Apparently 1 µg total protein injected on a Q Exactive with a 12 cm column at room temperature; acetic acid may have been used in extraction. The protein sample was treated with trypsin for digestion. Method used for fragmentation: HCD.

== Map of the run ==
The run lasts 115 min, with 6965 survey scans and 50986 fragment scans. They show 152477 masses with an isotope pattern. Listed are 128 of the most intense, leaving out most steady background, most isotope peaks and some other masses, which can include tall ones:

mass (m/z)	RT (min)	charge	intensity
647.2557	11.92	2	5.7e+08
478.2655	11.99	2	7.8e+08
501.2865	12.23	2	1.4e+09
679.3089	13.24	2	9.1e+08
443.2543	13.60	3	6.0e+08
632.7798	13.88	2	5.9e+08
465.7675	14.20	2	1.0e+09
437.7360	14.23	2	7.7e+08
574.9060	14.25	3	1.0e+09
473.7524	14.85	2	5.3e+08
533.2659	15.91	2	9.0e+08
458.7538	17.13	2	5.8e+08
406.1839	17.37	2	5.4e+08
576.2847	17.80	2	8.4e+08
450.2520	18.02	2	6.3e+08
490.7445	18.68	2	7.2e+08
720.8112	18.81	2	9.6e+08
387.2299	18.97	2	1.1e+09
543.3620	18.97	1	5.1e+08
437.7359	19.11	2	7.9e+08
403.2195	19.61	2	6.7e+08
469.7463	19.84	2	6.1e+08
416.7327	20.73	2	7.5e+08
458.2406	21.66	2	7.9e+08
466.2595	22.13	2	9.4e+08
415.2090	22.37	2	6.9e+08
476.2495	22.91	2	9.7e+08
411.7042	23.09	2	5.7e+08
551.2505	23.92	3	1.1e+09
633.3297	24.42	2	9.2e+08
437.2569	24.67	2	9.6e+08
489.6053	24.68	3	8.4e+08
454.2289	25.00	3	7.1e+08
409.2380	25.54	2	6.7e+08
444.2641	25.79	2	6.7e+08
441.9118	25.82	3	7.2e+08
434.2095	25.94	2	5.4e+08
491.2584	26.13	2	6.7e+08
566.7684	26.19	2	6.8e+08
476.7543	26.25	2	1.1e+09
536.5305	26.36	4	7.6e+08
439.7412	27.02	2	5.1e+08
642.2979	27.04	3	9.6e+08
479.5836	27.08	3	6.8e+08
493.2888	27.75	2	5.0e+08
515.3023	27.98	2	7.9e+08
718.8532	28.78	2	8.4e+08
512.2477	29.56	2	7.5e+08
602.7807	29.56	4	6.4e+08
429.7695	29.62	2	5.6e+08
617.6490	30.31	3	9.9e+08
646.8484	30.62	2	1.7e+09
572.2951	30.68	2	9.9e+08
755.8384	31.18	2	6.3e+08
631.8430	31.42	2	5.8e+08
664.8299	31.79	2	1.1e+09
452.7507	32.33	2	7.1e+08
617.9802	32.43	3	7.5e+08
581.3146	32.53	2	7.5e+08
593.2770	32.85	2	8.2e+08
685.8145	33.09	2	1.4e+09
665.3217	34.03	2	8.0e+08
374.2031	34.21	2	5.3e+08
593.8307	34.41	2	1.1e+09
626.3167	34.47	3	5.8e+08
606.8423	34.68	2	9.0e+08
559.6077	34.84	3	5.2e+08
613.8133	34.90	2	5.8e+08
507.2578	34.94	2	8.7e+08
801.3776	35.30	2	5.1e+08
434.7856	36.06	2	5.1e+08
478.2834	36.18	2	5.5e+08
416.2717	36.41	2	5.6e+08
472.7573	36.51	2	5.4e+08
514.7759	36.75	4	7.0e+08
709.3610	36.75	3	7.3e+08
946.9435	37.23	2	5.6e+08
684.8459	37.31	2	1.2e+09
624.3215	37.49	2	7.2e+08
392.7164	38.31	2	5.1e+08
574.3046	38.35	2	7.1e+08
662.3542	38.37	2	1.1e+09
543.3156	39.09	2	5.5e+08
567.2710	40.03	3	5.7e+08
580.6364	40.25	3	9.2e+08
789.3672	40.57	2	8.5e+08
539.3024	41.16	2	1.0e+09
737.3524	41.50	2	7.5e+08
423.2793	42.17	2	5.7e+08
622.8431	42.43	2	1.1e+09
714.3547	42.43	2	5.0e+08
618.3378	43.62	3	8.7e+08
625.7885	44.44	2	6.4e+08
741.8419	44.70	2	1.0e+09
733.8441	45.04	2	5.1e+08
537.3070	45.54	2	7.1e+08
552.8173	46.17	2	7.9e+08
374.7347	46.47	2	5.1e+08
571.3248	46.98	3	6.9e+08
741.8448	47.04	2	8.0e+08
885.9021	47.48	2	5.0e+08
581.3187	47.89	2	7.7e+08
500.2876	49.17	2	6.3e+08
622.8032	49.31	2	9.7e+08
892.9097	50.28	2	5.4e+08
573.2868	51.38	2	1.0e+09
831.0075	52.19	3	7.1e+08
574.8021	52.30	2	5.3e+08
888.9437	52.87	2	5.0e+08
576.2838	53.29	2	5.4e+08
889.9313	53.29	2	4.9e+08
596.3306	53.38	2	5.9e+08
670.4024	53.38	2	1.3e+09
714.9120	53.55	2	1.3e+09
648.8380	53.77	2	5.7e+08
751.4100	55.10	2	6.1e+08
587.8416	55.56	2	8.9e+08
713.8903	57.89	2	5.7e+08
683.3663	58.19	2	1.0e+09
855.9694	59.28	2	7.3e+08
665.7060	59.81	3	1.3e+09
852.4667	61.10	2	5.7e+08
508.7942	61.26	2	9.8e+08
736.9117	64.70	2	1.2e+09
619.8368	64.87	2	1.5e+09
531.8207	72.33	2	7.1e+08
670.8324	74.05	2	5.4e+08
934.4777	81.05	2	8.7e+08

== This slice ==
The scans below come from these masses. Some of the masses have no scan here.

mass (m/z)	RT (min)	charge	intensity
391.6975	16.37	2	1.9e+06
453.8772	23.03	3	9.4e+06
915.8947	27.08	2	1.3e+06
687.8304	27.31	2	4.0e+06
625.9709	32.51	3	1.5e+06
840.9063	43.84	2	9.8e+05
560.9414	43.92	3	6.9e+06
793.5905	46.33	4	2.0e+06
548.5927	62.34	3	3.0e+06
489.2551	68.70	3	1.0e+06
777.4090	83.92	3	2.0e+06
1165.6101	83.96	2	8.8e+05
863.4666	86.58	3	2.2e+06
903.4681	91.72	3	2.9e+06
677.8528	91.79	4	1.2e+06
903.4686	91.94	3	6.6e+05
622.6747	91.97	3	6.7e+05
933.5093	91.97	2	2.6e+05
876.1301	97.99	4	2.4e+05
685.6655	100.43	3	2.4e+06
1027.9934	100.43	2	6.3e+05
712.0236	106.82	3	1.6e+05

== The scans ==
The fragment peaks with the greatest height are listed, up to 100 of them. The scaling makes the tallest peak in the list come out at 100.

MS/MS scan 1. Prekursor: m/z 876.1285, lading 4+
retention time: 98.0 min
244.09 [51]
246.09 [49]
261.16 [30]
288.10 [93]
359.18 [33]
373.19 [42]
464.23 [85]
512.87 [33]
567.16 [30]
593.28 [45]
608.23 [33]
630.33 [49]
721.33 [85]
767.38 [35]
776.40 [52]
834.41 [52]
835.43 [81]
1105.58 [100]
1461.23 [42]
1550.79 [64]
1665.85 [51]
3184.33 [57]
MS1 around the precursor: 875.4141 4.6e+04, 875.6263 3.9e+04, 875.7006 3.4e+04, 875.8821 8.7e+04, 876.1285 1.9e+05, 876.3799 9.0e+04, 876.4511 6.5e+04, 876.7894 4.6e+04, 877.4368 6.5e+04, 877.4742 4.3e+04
Best hit: MNIDQIEDLQDQMEDMLDMNNEIQEAMSR at M+2 - 0.55
Peak labels: y4 464.23; y5 593.28; y6 721.33; y7 834.41; b2 246.09; b3 359.18

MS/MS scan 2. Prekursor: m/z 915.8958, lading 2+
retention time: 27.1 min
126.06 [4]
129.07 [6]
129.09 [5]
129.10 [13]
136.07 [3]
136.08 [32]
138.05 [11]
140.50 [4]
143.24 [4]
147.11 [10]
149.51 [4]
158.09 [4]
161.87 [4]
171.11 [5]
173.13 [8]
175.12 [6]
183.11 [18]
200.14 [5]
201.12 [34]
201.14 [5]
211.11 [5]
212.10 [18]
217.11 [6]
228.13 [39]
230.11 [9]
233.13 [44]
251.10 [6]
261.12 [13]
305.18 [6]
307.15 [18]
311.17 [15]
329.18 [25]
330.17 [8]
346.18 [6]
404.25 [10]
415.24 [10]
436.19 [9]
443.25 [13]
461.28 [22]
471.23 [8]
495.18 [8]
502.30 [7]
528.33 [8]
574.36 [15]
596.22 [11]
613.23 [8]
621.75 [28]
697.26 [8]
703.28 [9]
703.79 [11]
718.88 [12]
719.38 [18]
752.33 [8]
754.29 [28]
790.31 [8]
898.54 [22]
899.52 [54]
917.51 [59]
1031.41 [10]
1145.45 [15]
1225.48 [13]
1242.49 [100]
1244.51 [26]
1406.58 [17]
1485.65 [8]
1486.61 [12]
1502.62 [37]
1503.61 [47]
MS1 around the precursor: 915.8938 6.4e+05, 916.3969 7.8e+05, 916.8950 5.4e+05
Best hit: GAVTPYPNNYGTC[+57.0215]EC[+57.0215]K - 0.99
Peak labels: y1 147.11; y2 307.15; y3 436.19; y4 596.22; y5 697.26; y6 754.29; y8 1031.41; y9 1145.45; y10 1242.49; y10++ 621.75; y11++ 703.28; y12 1502.62; b2 129.07; b3 228.13; b4 329.18; y1-H2O 129.10; y10-NH3 1225.48; y10-NH3++ 613.23; b4-H2O 311.17; a3 200.14; imm. Y 136.08; y11++ isotope 703.79; y12 isotope 1503.61

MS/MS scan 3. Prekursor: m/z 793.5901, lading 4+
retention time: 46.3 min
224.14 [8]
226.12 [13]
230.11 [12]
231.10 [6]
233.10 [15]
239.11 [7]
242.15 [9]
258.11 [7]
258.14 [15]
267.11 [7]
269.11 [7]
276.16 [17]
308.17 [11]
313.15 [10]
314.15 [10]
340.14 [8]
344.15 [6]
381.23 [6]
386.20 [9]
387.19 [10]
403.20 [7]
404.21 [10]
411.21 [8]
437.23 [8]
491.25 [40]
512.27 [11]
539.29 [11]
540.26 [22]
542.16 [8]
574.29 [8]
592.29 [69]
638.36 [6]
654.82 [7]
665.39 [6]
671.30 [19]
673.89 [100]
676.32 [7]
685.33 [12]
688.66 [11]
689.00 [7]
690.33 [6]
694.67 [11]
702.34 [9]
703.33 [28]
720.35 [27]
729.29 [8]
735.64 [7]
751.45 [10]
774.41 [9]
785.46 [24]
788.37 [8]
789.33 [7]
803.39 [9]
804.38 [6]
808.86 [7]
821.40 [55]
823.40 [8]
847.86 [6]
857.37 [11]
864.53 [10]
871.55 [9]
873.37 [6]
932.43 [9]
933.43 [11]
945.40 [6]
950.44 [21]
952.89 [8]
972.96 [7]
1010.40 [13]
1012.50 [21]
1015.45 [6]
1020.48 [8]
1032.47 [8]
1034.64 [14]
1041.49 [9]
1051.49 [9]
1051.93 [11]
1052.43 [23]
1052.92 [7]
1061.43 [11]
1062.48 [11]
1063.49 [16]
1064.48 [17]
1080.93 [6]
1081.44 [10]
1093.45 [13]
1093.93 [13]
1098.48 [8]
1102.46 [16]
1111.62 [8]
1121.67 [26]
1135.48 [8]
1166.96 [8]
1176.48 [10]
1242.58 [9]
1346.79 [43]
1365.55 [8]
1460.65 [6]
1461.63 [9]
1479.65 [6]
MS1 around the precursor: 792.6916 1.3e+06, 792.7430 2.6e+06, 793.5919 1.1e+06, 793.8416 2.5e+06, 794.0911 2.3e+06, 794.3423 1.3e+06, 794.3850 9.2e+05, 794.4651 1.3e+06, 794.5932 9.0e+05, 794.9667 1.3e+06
Best hit: MTVAHMWYDETIHEC[+57.0215]DTTETQTSQEK - 0.99
Peak labels: y2 276.16; y3 404.21; y4 491.25; y5 592.29; y6 720.35; y7 821.40; y7++ 411.21; y8 950.44; y9 1051.49; b2 233.10; b4 403.20; b5 540.26; b6 671.30; b7 857.37; b9 1135.48; b11 1365.55; b15++ 952.89; b16++ 1010.40; y2-H2O 258.14; y3-H2O 386.20; y3-NH3 387.19; y5-H2O 574.29; y6-H2O 702.34; y6-NH3 703.33; y7-H2O 803.39; y7-NH3 804.38; y8-H2O 932.43; y8-NH3 933.43; y24-NH3++ 1461.63; b3-H2O 314.15; b12-H2O 1460.65; b17-H2O++ 1051.93; b18-H2O++ 1102.46; b19-H2O++ 1166.96; a5 512.27; p-NH3++++ 789.33; TQ internal 230.11; ET internal 231.10; HE-CO internal 239.11; QE internal 258.11; HE internal 267.11; HM internal 269.11; VAH internal 308.17; AHM internal 340.14; HEC[+57.0215]D internal 542.16; b17-H2O++ isotope 1052.43
Apparently also in the isolation window: QLPQSGLLLVTGPHK, 2+, precursor 794.47. Ions: b2 242.15; y3 381.23; y5 539.29; y6 638.36; y7 751.45; y8 864.53; y10 1034.64; y11 1121.67; y13 1346.79

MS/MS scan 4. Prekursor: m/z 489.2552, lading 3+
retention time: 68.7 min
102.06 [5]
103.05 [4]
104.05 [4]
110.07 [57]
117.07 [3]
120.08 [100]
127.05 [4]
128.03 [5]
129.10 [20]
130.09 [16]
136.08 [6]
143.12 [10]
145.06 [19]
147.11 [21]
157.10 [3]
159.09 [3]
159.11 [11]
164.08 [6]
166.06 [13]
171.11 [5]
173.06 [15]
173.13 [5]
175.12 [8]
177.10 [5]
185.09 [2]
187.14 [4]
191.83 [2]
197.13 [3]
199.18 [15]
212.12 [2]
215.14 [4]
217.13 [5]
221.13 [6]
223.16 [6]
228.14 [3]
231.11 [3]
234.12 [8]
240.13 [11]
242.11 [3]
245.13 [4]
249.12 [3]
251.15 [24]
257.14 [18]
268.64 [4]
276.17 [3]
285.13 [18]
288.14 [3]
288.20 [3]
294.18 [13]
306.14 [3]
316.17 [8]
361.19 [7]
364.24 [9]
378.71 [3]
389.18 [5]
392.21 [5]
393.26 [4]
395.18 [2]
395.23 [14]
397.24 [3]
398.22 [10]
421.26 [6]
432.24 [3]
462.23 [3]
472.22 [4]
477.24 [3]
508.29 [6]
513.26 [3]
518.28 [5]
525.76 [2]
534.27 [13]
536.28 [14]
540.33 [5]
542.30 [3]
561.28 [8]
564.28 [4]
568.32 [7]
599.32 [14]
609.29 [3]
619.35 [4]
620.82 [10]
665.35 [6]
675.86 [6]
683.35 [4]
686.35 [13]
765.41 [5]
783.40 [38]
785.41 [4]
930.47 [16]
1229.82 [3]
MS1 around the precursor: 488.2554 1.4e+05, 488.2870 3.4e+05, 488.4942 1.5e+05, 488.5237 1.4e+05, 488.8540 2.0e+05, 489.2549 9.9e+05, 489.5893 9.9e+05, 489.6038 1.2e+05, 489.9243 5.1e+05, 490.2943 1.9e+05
Best hit: N[+0.9840]GLIHFPSGFTFK - 0.99
Peak labels: y1 147.11; y2 294.18; y3 395.23; y4 542.30; y5 599.32; y6 686.35; y7 783.40; y7++ 392.21; y8 930.47; y9++ 534.27; y12++ 675.86; b2 173.06; b5 536.28; b5++ 268.64; b6 683.35; y1-H2O 129.10; y1-NH3 130.09; y2-H2O 276.17; b5-H2O 518.28; b6-H2O 665.35; a2 145.06; a5 508.29; GL-CO internal 143.12; PS-CO internal 157.10; GL internal 171.11; PS internal 185.09; FP-CO internal 217.13; FT-CO internal 221.13; IH-CO internal 223.16; FT-H2O internal 231.11; PSG internal 242.11; FP internal 245.13; FT internal 249.12; IH internal 251.15; HF-CO internal 257.14; HF internal 285.13; GFT-H2O internal 288.14; GFT internal 306.14; LIH internal 364.24; FPSG internal 389.18; IHF internal 398.22; GLIH internal 421.26; imm. H 110.07; imm. F 120.08

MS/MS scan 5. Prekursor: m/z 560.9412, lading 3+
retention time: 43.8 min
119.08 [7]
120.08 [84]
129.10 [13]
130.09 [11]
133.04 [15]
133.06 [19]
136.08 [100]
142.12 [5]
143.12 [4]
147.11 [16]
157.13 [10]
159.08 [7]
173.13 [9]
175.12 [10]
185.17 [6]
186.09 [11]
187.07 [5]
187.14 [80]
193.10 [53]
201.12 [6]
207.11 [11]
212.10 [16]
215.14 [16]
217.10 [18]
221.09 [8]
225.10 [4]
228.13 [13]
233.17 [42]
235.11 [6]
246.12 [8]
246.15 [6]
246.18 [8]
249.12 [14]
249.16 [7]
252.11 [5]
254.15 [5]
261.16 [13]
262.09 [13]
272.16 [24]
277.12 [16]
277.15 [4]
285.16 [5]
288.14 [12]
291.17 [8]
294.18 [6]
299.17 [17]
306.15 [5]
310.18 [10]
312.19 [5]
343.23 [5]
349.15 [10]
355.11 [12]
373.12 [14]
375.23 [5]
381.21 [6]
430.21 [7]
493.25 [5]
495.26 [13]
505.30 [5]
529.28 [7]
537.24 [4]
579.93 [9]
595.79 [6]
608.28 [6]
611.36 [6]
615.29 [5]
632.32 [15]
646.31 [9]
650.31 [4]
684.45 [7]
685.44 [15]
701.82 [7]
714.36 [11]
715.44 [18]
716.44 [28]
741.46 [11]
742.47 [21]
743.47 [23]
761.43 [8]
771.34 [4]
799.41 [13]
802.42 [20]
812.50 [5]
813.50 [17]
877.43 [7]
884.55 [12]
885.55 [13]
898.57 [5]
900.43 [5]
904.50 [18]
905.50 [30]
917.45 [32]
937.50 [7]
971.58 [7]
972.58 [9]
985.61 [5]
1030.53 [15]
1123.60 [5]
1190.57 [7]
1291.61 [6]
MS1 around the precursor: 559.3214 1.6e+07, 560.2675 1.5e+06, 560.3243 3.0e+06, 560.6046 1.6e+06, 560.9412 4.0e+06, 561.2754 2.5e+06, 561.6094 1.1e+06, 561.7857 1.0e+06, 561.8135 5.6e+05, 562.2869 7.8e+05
Best hit: IFETC[+57.0215]IDGLHNAYK - 0.99
Peak labels: y1 147.11; y2 310.18; y3 381.21; y4 495.26; y5 632.32; y7 802.42; y8 917.45; y9 1030.53; y10 1190.57; y10++ 595.79; y11 1291.61; y11++ 646.31; b2 261.16; y1-H2O 129.10; y1-NH3 130.09; y5-NH3 615.29; y8-NH3 900.43; y12-H2O++ 701.82; a2 233.17; NAY internal 349.15; imm. F 120.08; imm. C(cam) 133.04; imm. Y 136.08
Apparently also in the isolation window: VQAMVGQYLN, 2+, precursor 561.79. Ions: y1 133.06; b2 228.13; b3 299.17; b4 430.21; b5 529.28; b7 714.36; b8 877.43

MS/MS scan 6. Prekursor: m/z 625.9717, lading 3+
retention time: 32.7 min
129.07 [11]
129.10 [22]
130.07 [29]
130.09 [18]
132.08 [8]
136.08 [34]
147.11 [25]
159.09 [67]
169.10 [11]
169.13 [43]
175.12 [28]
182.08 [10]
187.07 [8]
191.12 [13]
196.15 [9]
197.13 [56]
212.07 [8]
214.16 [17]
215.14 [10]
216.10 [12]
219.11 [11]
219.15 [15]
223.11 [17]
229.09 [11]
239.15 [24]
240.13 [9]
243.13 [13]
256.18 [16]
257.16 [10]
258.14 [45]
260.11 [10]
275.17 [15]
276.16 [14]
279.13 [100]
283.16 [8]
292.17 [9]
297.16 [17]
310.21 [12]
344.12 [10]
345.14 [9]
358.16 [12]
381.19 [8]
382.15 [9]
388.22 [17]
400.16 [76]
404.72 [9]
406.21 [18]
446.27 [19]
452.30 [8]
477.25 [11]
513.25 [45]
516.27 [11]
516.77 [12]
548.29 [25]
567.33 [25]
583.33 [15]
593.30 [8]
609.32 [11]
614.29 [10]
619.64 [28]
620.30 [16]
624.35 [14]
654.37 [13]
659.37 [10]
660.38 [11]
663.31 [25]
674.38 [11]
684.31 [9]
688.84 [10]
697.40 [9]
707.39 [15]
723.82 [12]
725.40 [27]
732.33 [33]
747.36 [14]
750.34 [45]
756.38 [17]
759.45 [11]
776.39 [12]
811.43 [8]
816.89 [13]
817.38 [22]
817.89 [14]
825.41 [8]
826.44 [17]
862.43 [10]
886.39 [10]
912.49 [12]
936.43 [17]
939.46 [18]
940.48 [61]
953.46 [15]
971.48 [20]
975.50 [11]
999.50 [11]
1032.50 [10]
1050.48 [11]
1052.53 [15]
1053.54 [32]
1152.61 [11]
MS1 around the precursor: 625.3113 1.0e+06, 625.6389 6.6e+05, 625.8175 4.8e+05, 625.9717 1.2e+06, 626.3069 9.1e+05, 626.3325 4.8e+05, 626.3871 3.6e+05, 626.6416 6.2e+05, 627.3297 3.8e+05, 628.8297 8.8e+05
Best hit: VRPVDGTTNWSDAAMQK - 0.99
Peak labels: y1 147.11; y2 275.17; y3 406.21; y4 477.25; y5 548.29; y6 663.31; y7 750.34; y8 936.43; y9 1050.48; b2 256.18; b4 452.30; b5 567.33; b6 624.35; b7 725.40; b8 826.44; b9 940.48; y1-H2O 129.10; y1-NH3 130.09; y2-H2O 257.16; y2-NH3 258.14; y7-H2O 732.33; b2-NH3 239.15; b7-H2O 707.39; b8-H2O++ 404.72; a7 697.40; a9 912.49; p-NH3+++ 620.30; SDAA internal 345.14; imm. W 159.09

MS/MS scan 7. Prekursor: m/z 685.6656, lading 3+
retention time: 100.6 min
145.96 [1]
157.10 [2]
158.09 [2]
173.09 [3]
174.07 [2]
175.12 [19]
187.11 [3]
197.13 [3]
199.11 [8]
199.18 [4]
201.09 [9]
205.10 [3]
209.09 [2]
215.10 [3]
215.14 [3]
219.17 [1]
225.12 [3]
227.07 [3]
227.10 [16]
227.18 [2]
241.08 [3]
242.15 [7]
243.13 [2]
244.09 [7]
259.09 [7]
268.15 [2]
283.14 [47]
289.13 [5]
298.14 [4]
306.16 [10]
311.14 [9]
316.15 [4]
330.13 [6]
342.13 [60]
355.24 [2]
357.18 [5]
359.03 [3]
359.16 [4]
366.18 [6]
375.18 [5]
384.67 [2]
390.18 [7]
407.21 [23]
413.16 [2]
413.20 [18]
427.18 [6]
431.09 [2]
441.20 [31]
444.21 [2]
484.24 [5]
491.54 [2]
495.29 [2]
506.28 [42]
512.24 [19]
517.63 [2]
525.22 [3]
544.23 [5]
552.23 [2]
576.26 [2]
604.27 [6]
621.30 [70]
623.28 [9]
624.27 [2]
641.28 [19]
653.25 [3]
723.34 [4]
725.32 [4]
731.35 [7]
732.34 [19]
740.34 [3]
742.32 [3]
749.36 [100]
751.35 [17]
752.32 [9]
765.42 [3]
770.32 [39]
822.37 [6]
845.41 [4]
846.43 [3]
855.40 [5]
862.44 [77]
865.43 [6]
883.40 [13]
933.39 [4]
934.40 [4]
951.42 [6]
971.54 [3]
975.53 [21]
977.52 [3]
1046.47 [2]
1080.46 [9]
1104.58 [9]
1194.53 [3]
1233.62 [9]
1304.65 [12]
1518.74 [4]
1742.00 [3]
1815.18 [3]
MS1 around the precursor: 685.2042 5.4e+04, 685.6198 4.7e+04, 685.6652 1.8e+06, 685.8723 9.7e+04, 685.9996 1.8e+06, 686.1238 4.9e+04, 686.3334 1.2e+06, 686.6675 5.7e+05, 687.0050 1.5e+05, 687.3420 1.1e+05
Best hit: FYPEDVAEEIIQDVTMR - 0.99
Peak labels: y1 175.12; y2 306.16; y3 407.21; y4 506.28; y5 621.30; y6 749.36; y6++ 375.18; y7 862.44; y8 975.53; y9 1104.58; y10 1233.62; y11 1304.65; y13 1518.74; b2 311.14; b7 822.37; b8 951.42; b9 1080.46; y1-NH3 158.09; y2-NH3 289.13; y6-H2O 731.35; y6-NH3 732.34; y6-H2O++ 366.18; y7-NH3 845.41; b3-H2O 390.18; a2 283.14; AE-CO internal 173.09; DV-CO internal 187.11; PE-CO internal 199.11; II-CO internal 199.18; AE internal 201.09; PE-H2O internal 209.09; DV internal 215.10; EI-CO internal 215.14; EI-H2O internal 225.12; PE internal 227.10; II internal 227.18; EE-H2O internal 241.08; IQ internal 242.15; EI internal 243.13; QD internal 244.09; EE internal 259.09; DVT-H2O internal 298.14; DVT internal 316.15; AEE internal 330.13; PED internal 342.13; IIQ internal 355.24; IQD internal 357.18; PEDV internal 441.20; QDVT internal 444.21; PEDVA internal 512.24; PEDVAE internal 641.28

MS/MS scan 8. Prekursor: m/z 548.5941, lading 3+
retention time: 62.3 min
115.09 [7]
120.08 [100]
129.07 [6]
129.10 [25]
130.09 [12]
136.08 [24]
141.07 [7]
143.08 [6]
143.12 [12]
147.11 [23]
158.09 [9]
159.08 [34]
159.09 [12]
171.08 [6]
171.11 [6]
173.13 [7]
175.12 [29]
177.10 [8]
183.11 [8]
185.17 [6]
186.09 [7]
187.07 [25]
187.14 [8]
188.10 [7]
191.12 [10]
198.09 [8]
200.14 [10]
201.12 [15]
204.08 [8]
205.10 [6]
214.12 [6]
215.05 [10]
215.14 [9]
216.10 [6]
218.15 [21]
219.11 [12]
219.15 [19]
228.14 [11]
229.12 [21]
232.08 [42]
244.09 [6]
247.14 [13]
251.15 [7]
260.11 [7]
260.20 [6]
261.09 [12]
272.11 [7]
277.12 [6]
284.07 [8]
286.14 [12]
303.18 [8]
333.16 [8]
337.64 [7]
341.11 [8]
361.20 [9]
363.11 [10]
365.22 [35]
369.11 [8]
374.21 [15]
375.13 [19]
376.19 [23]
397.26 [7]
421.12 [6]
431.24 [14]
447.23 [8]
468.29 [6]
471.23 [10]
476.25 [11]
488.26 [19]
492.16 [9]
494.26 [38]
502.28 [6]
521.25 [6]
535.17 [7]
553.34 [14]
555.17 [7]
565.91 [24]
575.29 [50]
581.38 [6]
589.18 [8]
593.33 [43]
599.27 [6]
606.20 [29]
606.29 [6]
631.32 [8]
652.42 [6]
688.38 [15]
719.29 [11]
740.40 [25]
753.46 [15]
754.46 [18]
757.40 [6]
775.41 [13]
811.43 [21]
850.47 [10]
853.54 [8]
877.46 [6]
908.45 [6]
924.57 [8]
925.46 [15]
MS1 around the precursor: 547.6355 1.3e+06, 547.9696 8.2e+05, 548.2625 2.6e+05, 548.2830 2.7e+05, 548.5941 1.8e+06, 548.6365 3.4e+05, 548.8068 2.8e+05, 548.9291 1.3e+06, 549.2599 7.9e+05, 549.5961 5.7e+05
Best hit: AC[+57.0215]MENINAFVEFAK - 0.99
Peak labels: y1 147.11; y2 218.15; y3 365.22; y3++ 183.11; y4 494.26; y5 593.33; y6 740.40; y7 811.43; b2 232.08; b3 363.11; b4 492.16; b5 606.20; b6 719.29; y1-H2O 129.10; y1-NH3 130.09; y2-H2O 200.14; y2-NH3 201.12; y4-H2O 476.25; y8-NH3 908.45; b5-NH3 589.18; a2 204.08; NAF internal 333.16; MEN internal 375.13; FVE internal 376.19; C[+57.0215]ME internal 421.12; AFVE internal 447.23; C[+57.0215]MEN internal 535.17; imm. F 120.08

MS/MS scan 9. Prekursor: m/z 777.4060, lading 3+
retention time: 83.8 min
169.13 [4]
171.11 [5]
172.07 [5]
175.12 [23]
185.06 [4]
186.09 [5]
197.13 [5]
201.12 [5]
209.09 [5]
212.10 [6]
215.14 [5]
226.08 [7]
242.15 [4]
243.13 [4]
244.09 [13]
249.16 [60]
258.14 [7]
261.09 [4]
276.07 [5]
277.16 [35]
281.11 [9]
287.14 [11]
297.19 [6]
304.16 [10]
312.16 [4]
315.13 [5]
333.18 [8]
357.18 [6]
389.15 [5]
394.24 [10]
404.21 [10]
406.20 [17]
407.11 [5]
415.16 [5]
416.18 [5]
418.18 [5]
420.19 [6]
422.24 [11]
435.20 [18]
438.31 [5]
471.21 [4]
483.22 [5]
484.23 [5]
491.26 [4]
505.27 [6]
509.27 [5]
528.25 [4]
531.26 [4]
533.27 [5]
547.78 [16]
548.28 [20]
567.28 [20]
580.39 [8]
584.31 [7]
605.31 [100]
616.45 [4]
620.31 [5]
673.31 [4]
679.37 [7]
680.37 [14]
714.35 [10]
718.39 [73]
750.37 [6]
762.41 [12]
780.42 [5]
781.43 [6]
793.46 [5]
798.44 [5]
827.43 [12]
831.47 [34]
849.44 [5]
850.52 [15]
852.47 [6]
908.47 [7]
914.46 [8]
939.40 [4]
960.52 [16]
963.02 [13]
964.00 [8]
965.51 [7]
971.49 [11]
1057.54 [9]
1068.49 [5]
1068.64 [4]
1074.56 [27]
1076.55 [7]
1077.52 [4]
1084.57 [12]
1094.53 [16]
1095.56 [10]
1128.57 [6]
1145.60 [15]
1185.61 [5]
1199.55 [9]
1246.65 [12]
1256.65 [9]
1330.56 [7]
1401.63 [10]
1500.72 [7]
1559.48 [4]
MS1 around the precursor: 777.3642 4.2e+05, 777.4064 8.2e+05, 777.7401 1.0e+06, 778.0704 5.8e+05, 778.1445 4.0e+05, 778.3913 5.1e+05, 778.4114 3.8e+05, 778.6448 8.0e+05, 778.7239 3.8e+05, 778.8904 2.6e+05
Best hit: YIEPPGGISGLTANELLGLMER - 0.99
Peak labels: y1 175.12; y2 304.16; y3 435.20; y4 548.28; y5 605.31; y6 718.39; y7 831.47; y8 960.52; y9 1074.56; y10 1145.60; y11 1246.65; y12++ 680.37; y19++ 963.02; b2 277.16; b3 406.20; b7 714.35; b8 827.43; b9 914.46; b10 971.49; b11 1084.57; b12 1185.61; b13 1256.65; y2-NH3 287.14; y3-NH3 418.18; y4-NH3 531.26; y9-NH3 1057.54; y10-NH3 1128.57; a2 249.16; GI internal 171.11; AN internal 186.09; LT-H2O internal 197.13; IS internal 201.12; PGG internal 212.10; LT internal 215.14; NE-H2O internal 226.08; IE internal 243.13; NE internal 244.09; GIS internal 258.14; ME internal 261.09; ANE internal 315.13; NEL internal 357.18; TANE internal 416.18; PPGGI internal 422.24; PPGGIS internal 509.27
Apparently also in the isolation window: KPVIAAVNGFALGGGNELAMMC[+57.0215]DIIYAGEK, 4+, precursor 778.15. Ions: y3 333.18; y4 404.21; b4 438.31; y5 567.28; b6 580.39; b9 850.52; y8 908.47; y10 1199.55

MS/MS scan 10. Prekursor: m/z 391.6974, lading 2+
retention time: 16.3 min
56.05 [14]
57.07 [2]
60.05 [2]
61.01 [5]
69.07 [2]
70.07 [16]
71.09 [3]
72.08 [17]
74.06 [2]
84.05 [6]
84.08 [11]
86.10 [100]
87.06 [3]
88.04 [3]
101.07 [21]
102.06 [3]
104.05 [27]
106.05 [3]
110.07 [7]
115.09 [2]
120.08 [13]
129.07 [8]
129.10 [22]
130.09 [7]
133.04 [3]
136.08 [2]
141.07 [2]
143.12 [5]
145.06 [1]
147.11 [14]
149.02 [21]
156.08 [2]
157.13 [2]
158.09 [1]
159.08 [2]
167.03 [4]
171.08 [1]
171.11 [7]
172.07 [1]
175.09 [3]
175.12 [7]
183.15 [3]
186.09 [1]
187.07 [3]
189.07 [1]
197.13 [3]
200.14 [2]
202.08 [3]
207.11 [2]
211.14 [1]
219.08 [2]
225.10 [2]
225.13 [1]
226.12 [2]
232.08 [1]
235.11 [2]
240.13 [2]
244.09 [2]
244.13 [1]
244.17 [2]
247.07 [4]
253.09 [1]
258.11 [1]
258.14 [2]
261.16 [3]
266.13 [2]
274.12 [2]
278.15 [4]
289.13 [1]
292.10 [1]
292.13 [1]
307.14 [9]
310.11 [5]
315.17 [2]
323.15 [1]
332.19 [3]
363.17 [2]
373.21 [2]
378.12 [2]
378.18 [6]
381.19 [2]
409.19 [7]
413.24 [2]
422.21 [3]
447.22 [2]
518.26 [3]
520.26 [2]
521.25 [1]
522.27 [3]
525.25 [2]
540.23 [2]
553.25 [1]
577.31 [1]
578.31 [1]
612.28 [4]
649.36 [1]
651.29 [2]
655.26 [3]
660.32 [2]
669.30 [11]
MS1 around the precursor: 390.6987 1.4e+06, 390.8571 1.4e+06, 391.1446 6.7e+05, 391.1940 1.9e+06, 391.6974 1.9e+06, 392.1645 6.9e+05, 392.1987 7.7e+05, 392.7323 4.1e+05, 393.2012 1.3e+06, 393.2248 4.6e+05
Best hit: LGSFAC[+57.0215]K - 0.99
Peak labels: y1 147.11; y2 307.14; y3 378.18; y4 525.25; y5 612.28; y6 669.30; b2 171.11; b3 258.14; y1-H2O 129.10; y1-NH3 130.09; y2-H2O 289.13; y6-H2O 651.29; b3-H2O 240.13; a2 143.12; GSFA internal 363.17; imm. S 60.05; imm. K-NH3 84.08; imm. L/I 86.10; imm. F 120.08; imm. C(cam) 133.04

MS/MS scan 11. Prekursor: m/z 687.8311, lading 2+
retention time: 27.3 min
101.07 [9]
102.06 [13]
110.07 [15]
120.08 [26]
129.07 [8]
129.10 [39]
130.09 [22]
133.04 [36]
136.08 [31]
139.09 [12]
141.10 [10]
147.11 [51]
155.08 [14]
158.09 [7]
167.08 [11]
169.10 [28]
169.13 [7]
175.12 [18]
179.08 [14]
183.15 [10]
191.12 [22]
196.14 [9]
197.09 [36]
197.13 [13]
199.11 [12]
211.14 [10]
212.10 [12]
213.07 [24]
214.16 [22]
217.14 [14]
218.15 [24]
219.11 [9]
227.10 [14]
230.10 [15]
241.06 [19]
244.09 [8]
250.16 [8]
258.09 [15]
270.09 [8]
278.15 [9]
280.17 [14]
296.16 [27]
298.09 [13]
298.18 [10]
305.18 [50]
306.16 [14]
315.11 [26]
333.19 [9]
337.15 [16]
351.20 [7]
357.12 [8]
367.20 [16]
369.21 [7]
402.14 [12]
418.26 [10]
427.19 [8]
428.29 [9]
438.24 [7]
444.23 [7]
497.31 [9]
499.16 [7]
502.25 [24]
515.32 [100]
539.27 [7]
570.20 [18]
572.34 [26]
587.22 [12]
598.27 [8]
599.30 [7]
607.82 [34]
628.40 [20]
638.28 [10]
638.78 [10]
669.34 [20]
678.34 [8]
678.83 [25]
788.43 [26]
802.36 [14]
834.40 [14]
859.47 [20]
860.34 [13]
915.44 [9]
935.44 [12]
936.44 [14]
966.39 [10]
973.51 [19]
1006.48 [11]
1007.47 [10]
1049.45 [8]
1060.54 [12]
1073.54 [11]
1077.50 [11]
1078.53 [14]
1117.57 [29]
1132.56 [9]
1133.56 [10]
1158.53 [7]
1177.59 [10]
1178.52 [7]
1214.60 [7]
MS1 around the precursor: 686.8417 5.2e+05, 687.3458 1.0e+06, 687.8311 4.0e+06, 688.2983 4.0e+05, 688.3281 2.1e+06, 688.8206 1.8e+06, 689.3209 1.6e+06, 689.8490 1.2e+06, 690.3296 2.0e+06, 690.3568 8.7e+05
Best hit: C[+57.0215]PGSNAC[+57.0215]LPLSAK - 0.99
Peak labels: y1 147.11; y2 218.15; y3 305.18; y4 418.26; y5 515.32; y6 628.40; y7 788.43; y8 859.47; y9 973.51; y10 1060.54; y11 1117.57; y12++ 607.82; b2 258.09; b3 315.11; b4 402.14; b6 587.22; b8 860.34; y1-H2O 129.10; y1-NH3 130.09; y5-H2O 497.31; y12-NH3++ 599.30; b5-NH3 499.16; b6-NH3 570.20; a1 133.04; a2 230.10; p-H2O++ 678.83; PLS-H2O internal 280.17; PLS internal 298.18; PLSA internal 369.21; PGSNA internal 427.19

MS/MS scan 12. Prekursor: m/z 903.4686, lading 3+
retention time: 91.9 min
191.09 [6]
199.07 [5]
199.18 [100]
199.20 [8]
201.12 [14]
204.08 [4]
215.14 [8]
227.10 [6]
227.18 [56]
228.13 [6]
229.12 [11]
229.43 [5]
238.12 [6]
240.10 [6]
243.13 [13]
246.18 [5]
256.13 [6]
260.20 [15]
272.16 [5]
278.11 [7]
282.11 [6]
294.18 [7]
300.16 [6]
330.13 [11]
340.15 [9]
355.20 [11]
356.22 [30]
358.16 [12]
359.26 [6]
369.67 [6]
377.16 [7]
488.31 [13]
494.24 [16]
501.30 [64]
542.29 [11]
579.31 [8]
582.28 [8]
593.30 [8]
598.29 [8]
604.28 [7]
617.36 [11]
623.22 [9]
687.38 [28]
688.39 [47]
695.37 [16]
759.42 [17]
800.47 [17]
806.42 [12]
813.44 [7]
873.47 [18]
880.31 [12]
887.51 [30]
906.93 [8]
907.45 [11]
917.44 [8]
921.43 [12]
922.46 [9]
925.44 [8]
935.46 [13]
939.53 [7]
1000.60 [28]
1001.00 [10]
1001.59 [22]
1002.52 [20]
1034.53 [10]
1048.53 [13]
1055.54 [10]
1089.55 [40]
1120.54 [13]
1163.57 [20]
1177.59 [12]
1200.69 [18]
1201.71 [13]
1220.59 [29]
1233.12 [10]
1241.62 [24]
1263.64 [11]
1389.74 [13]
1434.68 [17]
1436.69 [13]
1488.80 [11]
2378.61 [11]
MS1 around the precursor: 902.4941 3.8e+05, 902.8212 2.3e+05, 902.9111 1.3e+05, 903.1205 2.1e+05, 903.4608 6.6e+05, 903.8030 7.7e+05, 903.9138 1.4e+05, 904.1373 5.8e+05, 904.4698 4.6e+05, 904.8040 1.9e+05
Best hit: LIELDAIQHQLDVMSENAAEEVLK - 0.99
Peak labels: y2 260.20; y3 359.26; y4 488.31; y5 617.36; y6 688.39; y7 759.42; y8 873.47; y9 1002.52; y10 1089.55; y11 1220.59; y13 1434.68; y16++ 906.93; y20++ 1120.54; y22++ 1241.62; b2 227.18; b3 356.22; b12 1389.74; b12++ 695.37; b13 1488.80; y22-NH3++ 1233.12; a2 199.18; LD-CO internal 201.12; IE-CO internal 215.14; LD internal 229.12; IE internal 243.13; LDA internal 300.16; AEE internal 330.13; ELD-H2O internal 340.15; ELD internal 358.16; HQLD internal 494.24
Apparently also in the isolation window: MSSDMAQELQDTGITVISLWPSAVK, 3+, precursor 903.12. Ions: y2 246.18; y5 501.30; b6 623.22; y6 687.38; y7 800.47; y8 887.51

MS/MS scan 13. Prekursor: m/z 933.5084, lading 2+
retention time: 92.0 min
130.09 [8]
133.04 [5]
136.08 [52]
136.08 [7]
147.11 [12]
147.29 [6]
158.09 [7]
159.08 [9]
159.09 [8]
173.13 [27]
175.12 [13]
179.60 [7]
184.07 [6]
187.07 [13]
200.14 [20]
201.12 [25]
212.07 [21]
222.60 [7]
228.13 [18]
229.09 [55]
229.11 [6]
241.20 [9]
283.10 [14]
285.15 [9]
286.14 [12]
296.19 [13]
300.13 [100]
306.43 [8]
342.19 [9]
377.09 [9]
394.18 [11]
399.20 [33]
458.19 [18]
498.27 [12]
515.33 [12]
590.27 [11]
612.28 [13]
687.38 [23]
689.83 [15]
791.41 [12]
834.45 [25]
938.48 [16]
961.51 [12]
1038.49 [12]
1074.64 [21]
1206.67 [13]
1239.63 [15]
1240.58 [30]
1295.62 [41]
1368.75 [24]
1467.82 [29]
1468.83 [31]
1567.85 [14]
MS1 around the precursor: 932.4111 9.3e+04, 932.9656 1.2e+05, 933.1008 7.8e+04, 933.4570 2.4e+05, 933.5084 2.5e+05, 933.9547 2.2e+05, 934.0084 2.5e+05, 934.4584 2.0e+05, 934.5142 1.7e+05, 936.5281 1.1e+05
Best hit: NNAVVMYTLTVLETAVK - 0.90
Peak labels: y1 147.11; y10 1074.64; y12 1368.75; y13 1467.82; b2 229.09; b3 300.13; b4 399.20; b5 498.27; y1-NH3 130.09; b2-NH3 212.07; b3-NH3 283.10; b6-NH3 612.28; TV-CO internal 173.13; TV internal 201.12; NAV internal 285.15; VMY internal 394.18; imm. Y 136.08; y13 isotope 1468.83

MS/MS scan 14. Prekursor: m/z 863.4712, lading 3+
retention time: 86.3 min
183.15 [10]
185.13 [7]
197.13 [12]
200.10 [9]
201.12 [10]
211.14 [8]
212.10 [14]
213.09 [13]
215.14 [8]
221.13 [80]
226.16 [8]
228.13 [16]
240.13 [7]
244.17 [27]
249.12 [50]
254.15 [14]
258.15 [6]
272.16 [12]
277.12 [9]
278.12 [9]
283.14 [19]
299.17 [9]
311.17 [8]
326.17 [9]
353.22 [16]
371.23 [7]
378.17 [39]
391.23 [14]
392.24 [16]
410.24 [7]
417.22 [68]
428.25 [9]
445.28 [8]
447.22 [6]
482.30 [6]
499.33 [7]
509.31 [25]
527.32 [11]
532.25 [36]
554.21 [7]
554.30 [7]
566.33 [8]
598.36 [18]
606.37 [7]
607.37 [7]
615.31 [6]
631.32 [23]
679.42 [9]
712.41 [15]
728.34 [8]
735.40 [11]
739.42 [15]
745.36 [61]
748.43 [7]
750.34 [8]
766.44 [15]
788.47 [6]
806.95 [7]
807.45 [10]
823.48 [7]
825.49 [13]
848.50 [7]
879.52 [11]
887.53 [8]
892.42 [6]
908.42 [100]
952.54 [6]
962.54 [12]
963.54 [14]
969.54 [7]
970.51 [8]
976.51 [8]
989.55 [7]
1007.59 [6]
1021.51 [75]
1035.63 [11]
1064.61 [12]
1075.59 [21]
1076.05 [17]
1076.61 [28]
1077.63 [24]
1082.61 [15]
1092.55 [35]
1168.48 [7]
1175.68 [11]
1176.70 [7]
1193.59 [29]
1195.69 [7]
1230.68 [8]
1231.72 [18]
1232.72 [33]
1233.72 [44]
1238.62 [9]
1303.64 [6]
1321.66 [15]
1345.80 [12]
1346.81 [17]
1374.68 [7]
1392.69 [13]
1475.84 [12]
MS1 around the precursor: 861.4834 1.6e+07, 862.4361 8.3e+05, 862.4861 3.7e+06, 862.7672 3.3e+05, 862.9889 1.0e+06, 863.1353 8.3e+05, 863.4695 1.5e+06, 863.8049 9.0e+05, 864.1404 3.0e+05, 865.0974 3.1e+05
Best hit: no reliable match
Part of the spectrum fits: LGTVGVGLSIAGGIAQTALYNVDGGQR, 3+, precursor 863.14. Ions: b3 272.16; b4 371.23; y4 417.22; b5 428.25; b6 527.32; y5 532.25; y6 631.32; y7 745.36; y8 908.42; y9 1021.51; y10 1092.55; y11 1193.59; y12 1321.66; y13 1392.69

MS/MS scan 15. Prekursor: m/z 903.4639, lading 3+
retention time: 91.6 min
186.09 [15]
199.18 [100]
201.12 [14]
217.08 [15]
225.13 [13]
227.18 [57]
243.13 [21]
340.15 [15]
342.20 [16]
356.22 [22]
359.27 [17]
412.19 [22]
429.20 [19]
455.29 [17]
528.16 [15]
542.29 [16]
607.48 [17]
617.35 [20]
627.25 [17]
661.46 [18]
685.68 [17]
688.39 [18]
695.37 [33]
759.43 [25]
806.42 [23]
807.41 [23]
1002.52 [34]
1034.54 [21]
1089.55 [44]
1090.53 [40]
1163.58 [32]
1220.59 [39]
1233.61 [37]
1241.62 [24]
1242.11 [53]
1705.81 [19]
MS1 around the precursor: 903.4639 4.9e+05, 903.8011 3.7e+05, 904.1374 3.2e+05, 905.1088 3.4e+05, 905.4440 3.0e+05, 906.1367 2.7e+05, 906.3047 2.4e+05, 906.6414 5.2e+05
The same precursor as scan 12 and at about the same time. Shared peaks include that scan's y3, y5, y6, y7, y9, y10, y11 and y22++.
Best hit: LIELDAIQHQLDVMSENAAEEVLK - 0.90
Peak labels: y3 359.27; y5 617.35; y6 688.39; y7 759.43; y9 1002.52; y10 1089.55; y11 1220.59; y22++ 1241.62; b2 227.18; b3 356.22; b12++ 695.37; a2 199.18; NA internal 186.09; SE internal 217.08; IE-H2O internal 225.13; IE internal 243.13; ELDA internal 429.20; y22++ isotope 1242.11

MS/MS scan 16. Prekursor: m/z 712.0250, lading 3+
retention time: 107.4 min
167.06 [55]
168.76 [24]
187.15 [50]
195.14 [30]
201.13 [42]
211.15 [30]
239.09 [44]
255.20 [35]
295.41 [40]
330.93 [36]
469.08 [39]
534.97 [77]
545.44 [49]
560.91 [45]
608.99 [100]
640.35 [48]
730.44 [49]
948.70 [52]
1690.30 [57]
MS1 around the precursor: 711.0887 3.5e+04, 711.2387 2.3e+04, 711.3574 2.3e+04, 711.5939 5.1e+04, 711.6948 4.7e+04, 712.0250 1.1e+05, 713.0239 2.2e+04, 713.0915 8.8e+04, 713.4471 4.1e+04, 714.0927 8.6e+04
Best hit: VTFALPDDAETEDTGVLNVK - 0.40
Peak labels: y7 730.44; b2 201.13

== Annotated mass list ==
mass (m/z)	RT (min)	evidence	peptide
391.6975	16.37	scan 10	LGSFAC[+57.0215]K
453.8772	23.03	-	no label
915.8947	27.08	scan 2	GAVTPYPNNYGTC[+57.0215]EC[+57.0215]K
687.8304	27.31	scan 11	C[+57.0215]PGSNAC[+57.0215]LPLSAK
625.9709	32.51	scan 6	VRPVDGTTNWSDAAMQK
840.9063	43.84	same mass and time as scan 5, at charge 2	IFETC[+57.0215]IDGLHNAYK
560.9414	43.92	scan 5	IFETC[+57.0215]IDGLHNAYK
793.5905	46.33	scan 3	MTVAHMWYDETIHEC[+57.0215]DTTETQTSQEK
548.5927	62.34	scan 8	AC[+57.0215]MENINAFVEFAK
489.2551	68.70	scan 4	N[+0.9840]GLIHFPSGFTFK
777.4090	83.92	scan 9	YIEPPGGISGLTANELLGLMER
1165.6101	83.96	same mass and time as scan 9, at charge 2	YIEPPGGISGLTANELLGLMER
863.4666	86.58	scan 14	no label
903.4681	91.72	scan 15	LIELDAIQHQLDVMSENAAEEVLK
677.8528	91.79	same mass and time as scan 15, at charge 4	LIELDAIQHQLDVMSENAAEEVLK
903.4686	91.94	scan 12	LIELDAIQHQLDVMSENAAEEVLK
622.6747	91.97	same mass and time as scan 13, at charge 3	NNAVVMYTLTVLETAVK
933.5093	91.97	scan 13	NNAVVMYTLTVLETAVK
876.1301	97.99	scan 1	MNIDQIEDLQDQMEDMLDMNNEIQEAMSR at M+2 (uncertain)
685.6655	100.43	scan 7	FYPEDVAEEIIQDVTMR
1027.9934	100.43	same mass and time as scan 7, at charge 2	FYPEDVAEEIIQDVTMR
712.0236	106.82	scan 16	VTFALPDDAETEDTGVLNVK (only a guess)